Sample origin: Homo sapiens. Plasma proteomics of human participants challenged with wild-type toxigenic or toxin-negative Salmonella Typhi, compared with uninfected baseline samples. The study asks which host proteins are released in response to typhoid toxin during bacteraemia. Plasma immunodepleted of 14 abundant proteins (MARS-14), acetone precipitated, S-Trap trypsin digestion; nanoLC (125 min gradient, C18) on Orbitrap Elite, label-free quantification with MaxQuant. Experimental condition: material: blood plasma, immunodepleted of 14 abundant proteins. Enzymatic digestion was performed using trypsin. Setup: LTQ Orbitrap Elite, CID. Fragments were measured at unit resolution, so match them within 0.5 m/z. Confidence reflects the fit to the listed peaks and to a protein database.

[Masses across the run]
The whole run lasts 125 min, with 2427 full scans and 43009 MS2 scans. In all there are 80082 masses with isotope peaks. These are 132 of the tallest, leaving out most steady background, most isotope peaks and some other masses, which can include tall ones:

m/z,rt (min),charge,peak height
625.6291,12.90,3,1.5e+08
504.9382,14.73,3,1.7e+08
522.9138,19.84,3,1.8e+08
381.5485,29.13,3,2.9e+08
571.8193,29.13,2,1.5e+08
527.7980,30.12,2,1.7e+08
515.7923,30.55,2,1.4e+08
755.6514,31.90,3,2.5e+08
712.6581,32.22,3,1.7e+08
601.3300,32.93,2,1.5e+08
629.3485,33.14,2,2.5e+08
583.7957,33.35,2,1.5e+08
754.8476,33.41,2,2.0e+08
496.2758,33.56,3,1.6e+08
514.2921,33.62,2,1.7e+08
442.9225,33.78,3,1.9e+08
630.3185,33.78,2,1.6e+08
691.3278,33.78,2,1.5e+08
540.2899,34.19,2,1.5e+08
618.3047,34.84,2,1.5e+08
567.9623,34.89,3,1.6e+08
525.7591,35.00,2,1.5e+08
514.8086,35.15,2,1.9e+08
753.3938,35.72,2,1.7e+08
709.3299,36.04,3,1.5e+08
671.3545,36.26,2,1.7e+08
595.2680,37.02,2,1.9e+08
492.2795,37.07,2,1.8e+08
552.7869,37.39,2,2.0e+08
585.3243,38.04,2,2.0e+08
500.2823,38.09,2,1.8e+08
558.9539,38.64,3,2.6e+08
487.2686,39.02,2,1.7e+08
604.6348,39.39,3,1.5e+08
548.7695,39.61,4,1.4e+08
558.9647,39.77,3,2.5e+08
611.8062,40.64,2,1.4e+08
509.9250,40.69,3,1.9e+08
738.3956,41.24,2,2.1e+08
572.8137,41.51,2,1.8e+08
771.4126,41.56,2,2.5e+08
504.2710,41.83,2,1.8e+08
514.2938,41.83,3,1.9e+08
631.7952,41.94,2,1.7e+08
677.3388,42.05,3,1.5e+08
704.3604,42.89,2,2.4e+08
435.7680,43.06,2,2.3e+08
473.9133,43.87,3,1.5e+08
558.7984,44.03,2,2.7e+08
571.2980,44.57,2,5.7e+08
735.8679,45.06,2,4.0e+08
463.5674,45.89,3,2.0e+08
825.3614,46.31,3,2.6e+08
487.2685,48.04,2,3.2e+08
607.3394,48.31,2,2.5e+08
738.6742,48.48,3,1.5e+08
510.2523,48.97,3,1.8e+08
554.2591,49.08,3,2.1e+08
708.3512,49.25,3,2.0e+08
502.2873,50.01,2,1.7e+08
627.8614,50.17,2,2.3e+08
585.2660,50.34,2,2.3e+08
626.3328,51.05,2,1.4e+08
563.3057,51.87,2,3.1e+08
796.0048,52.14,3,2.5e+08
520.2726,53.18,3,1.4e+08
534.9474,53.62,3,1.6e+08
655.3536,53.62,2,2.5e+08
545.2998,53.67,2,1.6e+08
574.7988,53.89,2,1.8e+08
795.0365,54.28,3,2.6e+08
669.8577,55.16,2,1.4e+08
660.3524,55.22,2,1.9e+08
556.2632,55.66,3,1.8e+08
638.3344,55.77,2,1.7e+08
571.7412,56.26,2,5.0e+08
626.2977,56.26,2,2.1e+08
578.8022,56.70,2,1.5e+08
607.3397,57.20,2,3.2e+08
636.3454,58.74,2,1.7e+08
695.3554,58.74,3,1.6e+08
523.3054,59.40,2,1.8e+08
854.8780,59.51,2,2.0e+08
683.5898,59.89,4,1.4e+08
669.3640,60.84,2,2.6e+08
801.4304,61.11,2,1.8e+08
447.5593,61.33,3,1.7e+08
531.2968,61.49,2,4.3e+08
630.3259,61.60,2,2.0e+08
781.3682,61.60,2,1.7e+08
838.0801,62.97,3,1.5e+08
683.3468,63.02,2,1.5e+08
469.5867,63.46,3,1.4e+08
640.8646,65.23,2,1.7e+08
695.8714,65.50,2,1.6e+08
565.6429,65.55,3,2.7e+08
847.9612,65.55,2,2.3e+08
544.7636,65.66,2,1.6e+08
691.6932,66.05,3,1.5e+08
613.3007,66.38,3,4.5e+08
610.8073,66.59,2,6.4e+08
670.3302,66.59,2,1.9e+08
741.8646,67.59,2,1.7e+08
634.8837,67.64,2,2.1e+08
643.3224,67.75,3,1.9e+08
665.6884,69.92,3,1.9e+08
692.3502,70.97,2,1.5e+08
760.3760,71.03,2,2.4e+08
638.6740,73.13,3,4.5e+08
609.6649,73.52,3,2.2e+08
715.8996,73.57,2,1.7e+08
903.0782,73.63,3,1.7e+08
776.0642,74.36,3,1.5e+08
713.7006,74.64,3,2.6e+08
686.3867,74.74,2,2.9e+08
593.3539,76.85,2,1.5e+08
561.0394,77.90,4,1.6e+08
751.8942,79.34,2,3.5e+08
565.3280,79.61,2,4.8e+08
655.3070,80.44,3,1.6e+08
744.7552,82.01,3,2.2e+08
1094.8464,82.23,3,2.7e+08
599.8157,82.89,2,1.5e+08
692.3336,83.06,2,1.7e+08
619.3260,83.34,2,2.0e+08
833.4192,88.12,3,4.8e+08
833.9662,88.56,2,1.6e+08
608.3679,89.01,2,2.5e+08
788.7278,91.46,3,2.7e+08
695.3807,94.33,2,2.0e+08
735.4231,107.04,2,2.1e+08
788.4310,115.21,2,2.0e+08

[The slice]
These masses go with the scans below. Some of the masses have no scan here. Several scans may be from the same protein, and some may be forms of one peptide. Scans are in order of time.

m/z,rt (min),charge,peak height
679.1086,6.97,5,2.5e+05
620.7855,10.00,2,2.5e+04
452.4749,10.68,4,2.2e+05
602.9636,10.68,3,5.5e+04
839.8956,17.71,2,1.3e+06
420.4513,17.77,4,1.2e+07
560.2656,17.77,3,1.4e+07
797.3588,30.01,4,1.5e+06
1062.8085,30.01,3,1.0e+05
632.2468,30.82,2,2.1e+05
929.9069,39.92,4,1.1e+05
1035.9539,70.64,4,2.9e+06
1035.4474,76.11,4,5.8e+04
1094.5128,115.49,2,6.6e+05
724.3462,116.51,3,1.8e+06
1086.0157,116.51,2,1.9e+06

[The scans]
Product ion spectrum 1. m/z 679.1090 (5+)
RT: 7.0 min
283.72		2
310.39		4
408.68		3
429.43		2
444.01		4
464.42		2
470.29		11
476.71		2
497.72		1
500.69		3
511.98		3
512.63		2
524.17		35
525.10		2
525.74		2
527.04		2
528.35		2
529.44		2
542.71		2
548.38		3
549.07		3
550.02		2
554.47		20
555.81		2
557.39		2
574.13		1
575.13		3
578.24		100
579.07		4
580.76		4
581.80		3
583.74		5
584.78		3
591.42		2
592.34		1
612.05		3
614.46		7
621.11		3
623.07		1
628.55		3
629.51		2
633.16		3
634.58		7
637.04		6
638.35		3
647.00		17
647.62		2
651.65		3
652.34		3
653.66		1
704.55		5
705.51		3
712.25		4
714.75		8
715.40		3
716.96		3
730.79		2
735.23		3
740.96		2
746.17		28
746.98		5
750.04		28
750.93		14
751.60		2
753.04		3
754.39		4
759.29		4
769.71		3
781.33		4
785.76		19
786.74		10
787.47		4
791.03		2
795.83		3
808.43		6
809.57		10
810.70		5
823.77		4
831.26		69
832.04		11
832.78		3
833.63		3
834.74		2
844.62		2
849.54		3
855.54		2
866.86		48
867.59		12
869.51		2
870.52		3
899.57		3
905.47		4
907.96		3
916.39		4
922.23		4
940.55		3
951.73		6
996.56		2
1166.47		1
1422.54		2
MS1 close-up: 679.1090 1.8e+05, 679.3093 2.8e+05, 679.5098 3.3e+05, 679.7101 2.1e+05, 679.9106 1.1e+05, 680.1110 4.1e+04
Fragment assignments: y18³⁺ = 578.24, b17²⁺ = 831.26, y18²⁺ = 866.86
Rank 1: DSPEPGAGLGIGDM(+15.99)AFEGDM(+15.99)GAAGGDGELGSPLRR
Reliability: moderate
Protein: PH and SEC7 domain-containing protein 2 (PSD2, Q9BQI7), if the peptide is right

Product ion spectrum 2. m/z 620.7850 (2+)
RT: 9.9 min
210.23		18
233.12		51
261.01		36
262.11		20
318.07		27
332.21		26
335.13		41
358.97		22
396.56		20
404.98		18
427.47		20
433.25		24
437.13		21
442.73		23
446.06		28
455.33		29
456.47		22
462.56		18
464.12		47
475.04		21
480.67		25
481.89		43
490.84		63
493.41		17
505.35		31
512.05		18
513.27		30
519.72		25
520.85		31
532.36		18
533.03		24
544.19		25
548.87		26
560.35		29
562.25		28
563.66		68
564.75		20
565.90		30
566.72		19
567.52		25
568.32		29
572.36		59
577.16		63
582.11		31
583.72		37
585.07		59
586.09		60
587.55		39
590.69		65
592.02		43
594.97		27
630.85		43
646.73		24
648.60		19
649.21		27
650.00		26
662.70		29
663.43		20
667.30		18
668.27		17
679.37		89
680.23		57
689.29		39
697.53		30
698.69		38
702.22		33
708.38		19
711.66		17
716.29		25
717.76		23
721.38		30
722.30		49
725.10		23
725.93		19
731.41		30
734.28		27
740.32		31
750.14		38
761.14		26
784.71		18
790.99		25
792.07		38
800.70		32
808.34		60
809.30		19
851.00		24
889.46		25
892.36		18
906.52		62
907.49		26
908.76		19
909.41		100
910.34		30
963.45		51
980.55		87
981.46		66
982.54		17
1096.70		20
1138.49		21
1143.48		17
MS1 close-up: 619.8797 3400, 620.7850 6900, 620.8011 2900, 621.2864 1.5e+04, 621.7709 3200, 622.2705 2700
Fragment assignments: a2 = 233.12, b2 = 261.01, y2-NH3 = 318.07, b3 = 332.21, y2 = 335.13, b4 = 433.25, y7²⁺ = 455.33, y3 = 464.12, y8²⁺ = 490.84, b5-H2O = 544.19, b5 = 562.25, y9²⁺ = 572.36, b6 = 649.21, y5 = 679.37, y6 = 808.34, y6 13C = 809.30, b8-NH3 = 889.46, b8 = 906.52, b8 13C = 907.49, y7 = 909.41, y7 13C = 910.34, y8 = 980.55, y8 13C = 981.46, y9 = 1143.48
Rank 1: PYATESKEC(+57.02)R
Reliability: very high
Protein: Fibulin-1 (FBLN1, P23142)

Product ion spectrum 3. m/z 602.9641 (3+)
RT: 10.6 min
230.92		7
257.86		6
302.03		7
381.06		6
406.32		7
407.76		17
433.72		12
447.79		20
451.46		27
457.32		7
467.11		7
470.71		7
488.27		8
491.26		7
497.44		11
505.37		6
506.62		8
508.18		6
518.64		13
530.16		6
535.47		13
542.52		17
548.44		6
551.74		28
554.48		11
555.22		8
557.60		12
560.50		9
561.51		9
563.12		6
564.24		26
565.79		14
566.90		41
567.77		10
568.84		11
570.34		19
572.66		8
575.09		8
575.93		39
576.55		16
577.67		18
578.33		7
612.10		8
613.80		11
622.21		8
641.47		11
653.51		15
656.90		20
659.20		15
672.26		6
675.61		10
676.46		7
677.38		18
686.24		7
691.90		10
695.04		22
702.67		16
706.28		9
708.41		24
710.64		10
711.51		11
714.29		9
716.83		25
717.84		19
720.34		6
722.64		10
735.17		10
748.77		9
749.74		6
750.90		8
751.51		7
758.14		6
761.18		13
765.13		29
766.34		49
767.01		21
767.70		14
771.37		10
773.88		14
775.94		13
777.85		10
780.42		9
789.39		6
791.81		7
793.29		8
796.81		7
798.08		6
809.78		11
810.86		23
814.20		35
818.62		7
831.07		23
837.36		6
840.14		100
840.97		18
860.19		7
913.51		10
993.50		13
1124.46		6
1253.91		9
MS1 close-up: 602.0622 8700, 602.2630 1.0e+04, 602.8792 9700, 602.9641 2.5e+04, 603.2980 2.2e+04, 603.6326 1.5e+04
Fragment assignments: y7²⁺ = 407.76, b8²⁺ = 447.79, y8²⁺ = 457.32, b9²⁺ = 497.44, b4-H2O = 508.18, y10²⁺ or b15³⁺ = 554.48, y15³⁺ = 560.50, y5 = 564.24, b10²⁺ = 565.79, b11²⁺ = 622.21, y12²⁺ = 641.47, y6 = 677.38, y14²⁺ = 766.34, b14²⁺ = 773.88, y7 = 814.20, b15²⁺ or y15-H2O²⁺ = 831.07, y15²⁺ = 840.14, y8 = 913.51, b9 = 993.50
Rank 1: KFSYSSGHVHLSSENK
Reliability: very high
Protein: Complement C5 (C5, P01031)

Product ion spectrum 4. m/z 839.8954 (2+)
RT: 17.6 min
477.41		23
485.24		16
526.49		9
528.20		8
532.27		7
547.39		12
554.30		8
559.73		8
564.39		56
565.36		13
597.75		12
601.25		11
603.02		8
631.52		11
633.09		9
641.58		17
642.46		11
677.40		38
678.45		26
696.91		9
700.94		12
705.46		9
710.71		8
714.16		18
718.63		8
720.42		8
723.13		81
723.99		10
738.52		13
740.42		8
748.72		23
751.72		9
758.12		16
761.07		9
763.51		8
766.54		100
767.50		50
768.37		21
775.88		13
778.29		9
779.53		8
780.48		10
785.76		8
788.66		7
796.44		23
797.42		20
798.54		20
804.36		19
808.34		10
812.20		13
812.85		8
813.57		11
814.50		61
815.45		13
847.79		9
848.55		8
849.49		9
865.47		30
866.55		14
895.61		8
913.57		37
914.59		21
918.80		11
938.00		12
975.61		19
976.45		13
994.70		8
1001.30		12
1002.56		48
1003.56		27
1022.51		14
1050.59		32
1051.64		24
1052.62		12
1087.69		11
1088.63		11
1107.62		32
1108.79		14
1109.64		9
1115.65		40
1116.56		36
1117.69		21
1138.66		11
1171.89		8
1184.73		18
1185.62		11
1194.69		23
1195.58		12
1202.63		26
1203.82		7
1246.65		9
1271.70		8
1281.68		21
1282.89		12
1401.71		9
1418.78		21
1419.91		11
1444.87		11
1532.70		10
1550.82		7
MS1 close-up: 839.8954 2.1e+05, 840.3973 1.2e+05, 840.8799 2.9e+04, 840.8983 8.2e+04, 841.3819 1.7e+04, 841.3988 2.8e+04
Relative to scan 3, this peptide measures about 128.09 Da lighter. The peaks in common include that scan's y5, y6, y7, y8 and y12²⁺. Shifted by that mass: that scan's b9 to 865.47 (b8 here).
Fragment assignments: y4 = 477.41, b4 = 485.24, b5-H2O = 554.30, y5 = 564.39, y5 13C = 565.36, y12²⁺ = 641.58, y6 = 677.40, y13²⁺ = 723.13, y14²⁺ or b7 = 766.54, y7-H2O = 796.44, y7 = 814.50, y7 13C = 815.45, b8 = 865.47, b8 13C = 866.55, y8-H2O = 895.61, y8 = 913.57, y8 13C = 914.59, b9 = 1002.56, b9 13C = 1003.56, y9 = 1050.59, y9 13C = 1051.64, y10 = 1107.62, y10 13C = 1108.79, b10 = 1115.65, b11-H2O = 1184.73, b11-H2O 13C = 1185.62, y11 = 1194.69, y11 13C = 1195.58, b11 = 1202.63, b11 13C = 1203.82, b12-H2O = 1271.70, y12 = 1281.68, b13 = 1418.78, b13 13C = 1419.91, y13 = 1444.87, b14 = 1532.70
Rank 1: FSYSSGHVHLSSENK
Reliability: very high
Protein: Complement C5 (C5, P01031)

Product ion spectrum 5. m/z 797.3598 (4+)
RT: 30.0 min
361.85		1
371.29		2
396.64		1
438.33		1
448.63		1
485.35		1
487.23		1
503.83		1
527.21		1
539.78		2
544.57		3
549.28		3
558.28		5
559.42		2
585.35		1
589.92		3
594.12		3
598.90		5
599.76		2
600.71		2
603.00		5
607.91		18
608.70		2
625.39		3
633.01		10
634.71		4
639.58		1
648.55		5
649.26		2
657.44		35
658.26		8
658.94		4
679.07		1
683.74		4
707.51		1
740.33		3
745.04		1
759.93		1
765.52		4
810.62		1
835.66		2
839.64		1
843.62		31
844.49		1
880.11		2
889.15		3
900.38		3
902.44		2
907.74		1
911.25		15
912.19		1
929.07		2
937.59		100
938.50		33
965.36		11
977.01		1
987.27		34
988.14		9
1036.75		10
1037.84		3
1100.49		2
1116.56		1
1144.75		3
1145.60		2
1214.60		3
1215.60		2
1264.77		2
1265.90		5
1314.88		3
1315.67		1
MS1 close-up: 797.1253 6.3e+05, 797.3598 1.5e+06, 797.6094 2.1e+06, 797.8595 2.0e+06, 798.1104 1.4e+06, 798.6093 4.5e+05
Fragment assignments: b10²⁺ = 558.28, y5 = 594.12, b11²⁺ = 607.91, y11²⁺ = 633.01, b12²⁺ = 657.44, b7 = 740.33, b8 = 900.38, y16²⁺ = 937.59, y17²⁺ or b9 = 987.27, y18²⁺ = 1036.75, b11 = 1214.60, b11 13C = 1215.60
Rank 1: HPYTGPSC(+57.02)SQVVPVC(+57.02)RPNPC(+57.02)QNGATC(+57.02)SR
Reliability: very high
Protein: Factor VII-activating protease (HABP2, Q14520)

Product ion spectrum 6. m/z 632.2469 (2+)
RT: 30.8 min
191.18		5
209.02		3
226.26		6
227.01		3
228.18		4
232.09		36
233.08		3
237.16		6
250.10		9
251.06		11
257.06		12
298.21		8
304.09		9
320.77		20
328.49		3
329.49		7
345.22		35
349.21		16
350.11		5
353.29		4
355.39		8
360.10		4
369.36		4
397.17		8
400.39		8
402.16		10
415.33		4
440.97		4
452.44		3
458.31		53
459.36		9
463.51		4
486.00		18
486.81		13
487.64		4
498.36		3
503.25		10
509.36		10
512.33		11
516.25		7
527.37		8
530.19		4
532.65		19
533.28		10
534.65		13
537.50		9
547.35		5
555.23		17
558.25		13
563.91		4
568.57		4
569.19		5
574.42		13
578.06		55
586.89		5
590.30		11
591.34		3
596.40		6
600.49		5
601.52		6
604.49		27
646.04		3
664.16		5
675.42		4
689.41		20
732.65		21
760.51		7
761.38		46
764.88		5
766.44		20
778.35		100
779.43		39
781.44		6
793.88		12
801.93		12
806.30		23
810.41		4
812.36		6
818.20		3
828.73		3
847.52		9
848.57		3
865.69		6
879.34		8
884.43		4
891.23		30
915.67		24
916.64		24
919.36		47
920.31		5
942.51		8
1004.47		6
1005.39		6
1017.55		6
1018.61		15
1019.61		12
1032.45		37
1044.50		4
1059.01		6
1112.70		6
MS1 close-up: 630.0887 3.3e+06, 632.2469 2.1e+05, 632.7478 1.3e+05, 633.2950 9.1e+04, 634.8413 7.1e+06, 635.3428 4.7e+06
Fragment assignments: y2 = 232.09, y3 = 345.22, b2 = 349.21, b2 13C = 350.11, y4 = 458.31, y4 13C = 459.36, b3 = 486.00, y6-NH3 = 761.38, y6 = 778.35, y6 13C = 779.43, b5 = 806.30, y7 = 915.67, b6 = 919.36, b6 13C = 920.31, b7 = 1032.45
Rank 1: (+27.99)-C(+57.02)C(+57.02)HC(+57.02)C(+57.02)LLGR
Reliability: high
Protein: Fibulin-1 (FBLN1, P23142)

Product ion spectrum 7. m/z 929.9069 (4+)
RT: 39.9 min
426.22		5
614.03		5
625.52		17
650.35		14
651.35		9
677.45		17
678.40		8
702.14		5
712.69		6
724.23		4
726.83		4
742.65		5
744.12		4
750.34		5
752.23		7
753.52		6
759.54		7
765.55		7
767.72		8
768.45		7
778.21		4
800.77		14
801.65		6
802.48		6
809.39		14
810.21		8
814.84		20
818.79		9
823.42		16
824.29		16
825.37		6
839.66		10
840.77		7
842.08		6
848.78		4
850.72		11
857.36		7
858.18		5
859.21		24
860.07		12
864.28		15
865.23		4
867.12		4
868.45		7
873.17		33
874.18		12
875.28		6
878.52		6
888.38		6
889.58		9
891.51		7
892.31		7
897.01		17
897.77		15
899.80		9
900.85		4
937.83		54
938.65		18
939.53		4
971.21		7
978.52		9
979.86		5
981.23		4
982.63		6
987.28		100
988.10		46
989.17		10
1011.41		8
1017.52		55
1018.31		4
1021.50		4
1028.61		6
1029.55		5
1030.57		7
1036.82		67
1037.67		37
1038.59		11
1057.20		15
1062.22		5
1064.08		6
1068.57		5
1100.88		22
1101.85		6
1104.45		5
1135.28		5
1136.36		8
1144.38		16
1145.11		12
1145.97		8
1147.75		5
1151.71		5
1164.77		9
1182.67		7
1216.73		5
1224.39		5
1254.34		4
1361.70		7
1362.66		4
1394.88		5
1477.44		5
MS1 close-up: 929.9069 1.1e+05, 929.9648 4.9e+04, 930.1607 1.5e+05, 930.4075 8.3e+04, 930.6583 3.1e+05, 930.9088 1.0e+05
Relative to scan 5, this peptide measures about 530.19 Da heavier. Shared peaks include that scan's y16²⁺ and y18²⁺. Shifted by that mass, divided by the ion's charge: scan 5's b10²⁺ to 823.42 (b14²⁺ here), b11²⁺ to 873.17 (b15²⁺ here).
Fragment assignments: y16³⁺ = 625.52, b5-H2O = 650.35, b14²⁺ = 823.42, b15²⁺ = 873.17, y24³⁺ = 897.01, y16²⁺ = 937.83, y17²⁺ = 987.28, y27³⁺ = 1017.52, y18²⁺ = 1036.82, y19²⁺ or b19²⁺ = 1100.88, y20²⁺ = 1144.38, y12 = 1361.70, y12 13C = 1362.66
Rank 1: C(+39.99)VC(+57.02)KHPYTGPSC(+57.02)SQVVPVC(+57.02)RPNPC(+57.02)QNGATC(+57.02)SR
Reliability: moderate
Protein: Factor VII-activating protease (HABP2, Q14520), if the peptide is right

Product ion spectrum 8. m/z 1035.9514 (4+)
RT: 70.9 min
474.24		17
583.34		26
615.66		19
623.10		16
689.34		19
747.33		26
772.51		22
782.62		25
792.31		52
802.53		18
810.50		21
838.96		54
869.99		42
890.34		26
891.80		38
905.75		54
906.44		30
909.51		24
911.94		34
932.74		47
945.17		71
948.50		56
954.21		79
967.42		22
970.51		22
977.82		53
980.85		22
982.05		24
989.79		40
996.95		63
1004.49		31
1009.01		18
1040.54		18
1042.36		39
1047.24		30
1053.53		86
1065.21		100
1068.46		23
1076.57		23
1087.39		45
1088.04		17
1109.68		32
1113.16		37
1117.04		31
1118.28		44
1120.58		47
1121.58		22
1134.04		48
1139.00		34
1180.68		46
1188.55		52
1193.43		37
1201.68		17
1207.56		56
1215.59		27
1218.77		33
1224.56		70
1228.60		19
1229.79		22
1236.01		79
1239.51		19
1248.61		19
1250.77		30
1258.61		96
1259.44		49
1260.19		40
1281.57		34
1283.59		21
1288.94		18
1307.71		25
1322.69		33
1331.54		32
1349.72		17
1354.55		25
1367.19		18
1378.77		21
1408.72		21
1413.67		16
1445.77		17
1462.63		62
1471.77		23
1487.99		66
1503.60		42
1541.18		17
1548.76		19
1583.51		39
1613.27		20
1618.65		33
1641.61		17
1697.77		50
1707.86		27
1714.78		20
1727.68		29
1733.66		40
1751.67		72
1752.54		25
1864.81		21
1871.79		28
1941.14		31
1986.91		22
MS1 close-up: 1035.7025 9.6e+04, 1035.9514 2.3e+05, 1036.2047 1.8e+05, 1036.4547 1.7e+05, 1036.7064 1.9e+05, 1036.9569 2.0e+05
Fragment assignments: y6 = 747.33, b24³⁺ = 911.94, y9 = 948.50, y18²⁺ = 954.21, b17²⁺ = 989.79, y28³⁺ = 1004.49, b18²⁺ = 1053.53, b28³⁺ = 1065.21, y11 = 1120.58, y11 13C = 1121.58, y21²⁺ = 1139.00, y23-H2O²⁺ = 1215.59, y23²⁺ = 1224.56, b34³⁺ = 1236.01, y12 = 1248.61, y24²⁺ = 1260.19, b23-H2O²⁺ = 1307.71, b11 = 1349.72, b24²⁺ = 1367.19, y13 = 1408.72, b12 or y27²⁺ = 1462.63, b31²⁺ = 1697.77, b16 = 1864.81
Rank 1: QLYDHMIDDSMIC(+57.02)AGNLQKPGQ(+0.98)DTC(+57.02)QGDSGGPLTC(+57.02)EK
Reliability: low
Runners-up: QLYDHMIDDSMIC(+57.02)AGNLQKPGQDTC(+57.02)QGDSGGPLTC(+57.02)EK with an M+1 precursor - very low; QLYDHMIDDSMIC(+57.02)AGNLQ(+0.98)KPGQDTC(+57.02)QGDSGGPLTC(+57.02)EK - very low; QLYDHMIDDSMIC(+57.02)AGNLQKPGQDTC(+57.02)Q(+0.98)GDSGGPLTC(+57.02)EK - very low
Protein: Factor VII-activating protease (HABP2, Q14520)

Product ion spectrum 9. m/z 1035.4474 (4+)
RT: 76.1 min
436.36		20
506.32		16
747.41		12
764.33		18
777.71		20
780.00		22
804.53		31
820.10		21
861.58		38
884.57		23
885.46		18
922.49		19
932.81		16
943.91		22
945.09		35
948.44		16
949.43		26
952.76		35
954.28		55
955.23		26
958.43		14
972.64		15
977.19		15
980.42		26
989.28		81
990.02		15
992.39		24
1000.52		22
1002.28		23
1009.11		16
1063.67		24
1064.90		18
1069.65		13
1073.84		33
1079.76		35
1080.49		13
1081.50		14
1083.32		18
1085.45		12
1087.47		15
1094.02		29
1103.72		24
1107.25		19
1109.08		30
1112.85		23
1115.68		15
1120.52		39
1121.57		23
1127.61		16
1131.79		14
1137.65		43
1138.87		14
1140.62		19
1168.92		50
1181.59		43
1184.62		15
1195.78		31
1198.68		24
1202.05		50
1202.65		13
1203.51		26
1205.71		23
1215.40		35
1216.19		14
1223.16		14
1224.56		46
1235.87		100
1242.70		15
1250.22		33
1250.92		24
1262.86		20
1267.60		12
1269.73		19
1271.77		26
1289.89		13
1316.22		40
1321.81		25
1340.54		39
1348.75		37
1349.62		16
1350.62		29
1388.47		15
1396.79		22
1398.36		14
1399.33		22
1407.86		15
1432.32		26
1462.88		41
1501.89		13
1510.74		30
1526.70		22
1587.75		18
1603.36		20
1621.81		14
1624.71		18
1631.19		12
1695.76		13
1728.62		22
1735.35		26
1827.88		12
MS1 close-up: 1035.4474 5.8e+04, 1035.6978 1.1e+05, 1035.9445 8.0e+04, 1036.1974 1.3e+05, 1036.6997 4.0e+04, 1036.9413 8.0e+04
Fragment assignments: y3 = 436.36, y6 = 747.41, b20³⁺ = 777.71, y7 = 804.53, y8 = 861.58, b16²⁺ = 932.81, y9 = 948.44, y18²⁺ = 954.28, b17²⁺ = 989.28, y10 = 1063.67, y11 = 1120.52, y11 13C = 1121.57, b31³⁺ = 1131.79, y22²⁺ = 1195.78, b11 = 1348.75, b11 13C = 1349.62, b13 = 1621.81, y15 = 1624.71
Rank 1: (-17.03)-QLYDHM(+15.99)IDDSMIC(+57.02)AGNLQKPGQDTC(+57.02)QGDSGGPLTC(+57.02)EK
Reliability: low
Runners-up: (-17.03)-QLYDHMIDDSM(+15.99)IC(+57.02)AGNLQKPGQDTC(+57.02)QGDSGGPLTC(+57.02)EK - low
Localization is not certain.
Protein: Factor VII-activating protease (HABP2, Q14520)

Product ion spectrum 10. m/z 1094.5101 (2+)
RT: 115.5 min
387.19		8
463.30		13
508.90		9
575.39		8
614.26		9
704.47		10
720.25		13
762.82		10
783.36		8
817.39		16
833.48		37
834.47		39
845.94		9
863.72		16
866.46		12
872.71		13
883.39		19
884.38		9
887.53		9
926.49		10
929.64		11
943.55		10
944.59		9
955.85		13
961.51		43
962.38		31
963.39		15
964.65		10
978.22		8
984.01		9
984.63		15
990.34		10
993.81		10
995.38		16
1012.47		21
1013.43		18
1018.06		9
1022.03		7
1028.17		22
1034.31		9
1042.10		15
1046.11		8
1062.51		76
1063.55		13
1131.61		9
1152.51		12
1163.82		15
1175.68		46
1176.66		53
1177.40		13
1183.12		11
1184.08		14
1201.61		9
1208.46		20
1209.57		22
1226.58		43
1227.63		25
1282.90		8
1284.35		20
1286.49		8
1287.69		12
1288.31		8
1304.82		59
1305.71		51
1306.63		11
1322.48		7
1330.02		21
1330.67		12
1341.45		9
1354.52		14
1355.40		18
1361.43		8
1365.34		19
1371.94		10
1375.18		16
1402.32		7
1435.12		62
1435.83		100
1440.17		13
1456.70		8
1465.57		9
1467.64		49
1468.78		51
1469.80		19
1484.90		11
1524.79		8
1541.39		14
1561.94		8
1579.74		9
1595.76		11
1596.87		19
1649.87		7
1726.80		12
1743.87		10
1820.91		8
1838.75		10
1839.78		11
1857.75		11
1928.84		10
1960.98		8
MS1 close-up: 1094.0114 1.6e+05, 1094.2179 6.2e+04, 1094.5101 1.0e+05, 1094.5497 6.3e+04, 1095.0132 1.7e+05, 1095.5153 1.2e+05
Fragment assignments: y5 = 575.39, y6 = 704.47, b6 = 720.25, y7 = 833.48, b7-NH3 = 866.46, y14²⁺ = 872.71, b7 = 883.39, b7 13C = 884.38, y16²⁺ = 993.81, b8-NH3 = 995.38, b8 = 1012.47, y10 = 1176.66, b10-H2O = 1208.46, b10-NH3 = 1209.57, b10 = 1226.58, b10 13C = 1227.63, y11-H2O = 1287.69, y11 = 1305.71, y11 13C = 1306.63, a12 = 1456.70, b12-NH3 = 1467.64, y12 = 1468.78, y12 13C = 1469.80, b13-H2O = 1595.76, y13 = 1596.87, b14 = 1726.80, y14 = 1743.87, b15 = 1857.75, b16 = 1928.84
Rank 1: SDLEM(+15.99)QYETLQ(+0.98)EELMALK
Reliability: low
Runners-up: SDLEM(+15.99)Q(+0.98)YETLQEELMALK - very low
Localization is not certain.
Protein: Keratin, type I cytoskeletal 9 (KRT9, P35527) (or a close relative), a common contaminant, if the peptide is right

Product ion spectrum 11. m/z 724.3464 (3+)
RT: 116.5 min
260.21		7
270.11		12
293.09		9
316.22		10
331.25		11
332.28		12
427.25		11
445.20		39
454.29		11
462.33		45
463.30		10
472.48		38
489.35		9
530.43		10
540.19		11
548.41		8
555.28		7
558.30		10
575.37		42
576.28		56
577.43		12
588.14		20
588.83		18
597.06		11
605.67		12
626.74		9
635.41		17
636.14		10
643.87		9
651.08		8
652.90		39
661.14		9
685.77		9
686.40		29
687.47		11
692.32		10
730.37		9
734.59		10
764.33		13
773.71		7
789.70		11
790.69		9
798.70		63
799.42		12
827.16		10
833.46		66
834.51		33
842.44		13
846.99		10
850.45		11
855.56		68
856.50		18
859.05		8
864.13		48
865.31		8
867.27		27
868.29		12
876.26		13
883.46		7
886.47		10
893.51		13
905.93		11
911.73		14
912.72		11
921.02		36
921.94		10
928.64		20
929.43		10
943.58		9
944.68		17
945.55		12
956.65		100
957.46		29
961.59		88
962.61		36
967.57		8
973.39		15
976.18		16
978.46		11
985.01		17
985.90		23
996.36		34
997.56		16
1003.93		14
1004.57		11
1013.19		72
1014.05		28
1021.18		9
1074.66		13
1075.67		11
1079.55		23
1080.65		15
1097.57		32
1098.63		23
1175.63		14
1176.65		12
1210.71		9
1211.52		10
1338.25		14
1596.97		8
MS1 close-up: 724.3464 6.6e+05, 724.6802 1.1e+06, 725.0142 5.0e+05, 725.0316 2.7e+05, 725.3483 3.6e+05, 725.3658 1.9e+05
Fragment assignments: y2 = 260.21, b3 = 316.22, y3 = 331.25, b4 = 445.20, y4 = 462.33, y4 13C = 463.30, b9-H2O²⁺ = 540.19, b5-H2O or y5-NH3 = 558.30, y5 = 575.37, b5 = 576.28, b5 13C = 577.43, y11²⁺ = 652.90, y6-H2O = 686.40, y6-H2O 13C = 687.47, y12²⁺ or b12²⁺ = 734.59, y13²⁺ or b13²⁺ = 798.70, y7 = 833.46, y7 13C = 834.51, b14²⁺ = 855.56, y14²⁺ = 864.13, b15²⁺ = 921.02, y15²⁺ = 928.64, b16²⁺ = 956.65, y8 = 961.59, y8 13C = 962.61, y16²⁺ = 985.01, b8 = 996.36, b8 13C = 997.56, b17-H2O²⁺ = 1003.93, b17²⁺ = 1013.19, y9 = 1074.66, y9 13C = 1075.67, b9 = 1097.57, b9 13C = 1098.63, y10 = 1175.63, y10 13C = 1176.65
Rank 1: SDLEMQYETLQEELMALK
Reliability: very high
Protein: Keratin, type I cytoskeletal 9 (KRT9, P35527) (or a close relative), a common contaminant

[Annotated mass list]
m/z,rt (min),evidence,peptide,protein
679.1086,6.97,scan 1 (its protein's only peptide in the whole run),DSPEPGAGLGIGDM(+15.99)AFEGDM(+15.99)GAAGGDGELGSPLRR (uncertain),"PSD2, if the peptide is right (rests on one peptide)"
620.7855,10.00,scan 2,PYATESKEC(+57.02)R,FBLN1
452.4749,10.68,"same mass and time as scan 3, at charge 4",KFSYSSGHVHLSSENK,C5
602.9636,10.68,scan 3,KFSYSSGHVHLSSENK,C5
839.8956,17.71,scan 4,FSYSSGHVHLSSENK,C5
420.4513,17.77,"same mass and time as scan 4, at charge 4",FSYSSGHVHLSSENK,C5
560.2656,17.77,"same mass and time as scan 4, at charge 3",FSYSSGHVHLSSENK,C5
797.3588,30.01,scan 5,HPYTGPSC(+57.02)SQVVPVC(+57.02)RPNPC(+57.02)QNGATC(+57.02)SR,HABP2
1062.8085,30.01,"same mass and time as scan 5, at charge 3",HPYTGPSC(+57.02)SQVVPVC(+57.02)RPNPC(+57.02)QNGATC(+57.02)SR,HABP2
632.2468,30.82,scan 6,(+27.99)-C(+57.02)C(+57.02)HC(+57.02)C(+57.02)LLGR,FBLN1
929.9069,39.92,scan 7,C(+39.99)VC(+57.02)KHPYTGPSC(+57.02)SQVVPVC(+57.02)RPNPC(+57.02)QNGATC(+57.02)SR (uncertain),"HABP2, if the peptide is right"
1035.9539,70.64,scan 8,QLYDHMIDDSMIC(+57.02)AGNLQKPGQ(+0.98)DTC(+57.02)QGDSGGPLTC(+57.02)EK (modification uncertain),HABP2
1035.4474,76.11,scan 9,(-17.03)-QLYDHM(+15.99)IDDSMIC(+57.02)AGNLQKPGQDTC(+57.02)QGDSGGPLTC(+57.02)EK (site uncertain),HABP2
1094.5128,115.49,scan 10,SDLEM(+15.99)QYETLQ(+0.98)EELMALK (uncertain),"KRT9 (or a close relative), a contaminant, if the peptide is right"
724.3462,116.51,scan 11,SDLEMQYETLQEELMALK,"KRT9 (or a close relative), a contaminant"
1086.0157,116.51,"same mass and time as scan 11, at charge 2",SDLEMQYETLQEELMALK,"KRT9 (or a close relative), a contaminant"

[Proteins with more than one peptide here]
- Scans 2 and 6: 2 peptides of Fibulin-1 (FBLN1, P23142). These scans cover residues 53-62 and 109-117 of its 703 residues.
- Scans 3 and 4: 2 peptides of Complement C5 (C5, P01031). These scans cover residues 63-78 of its 1676 residues.
- Scans 5, 8 and 9: 2 peptides of Factor VII-activating protease (HABP2, Q14520). These scans cover residues 140-167 and 481-517 of its 560 residues. Scan 7 may belong here too.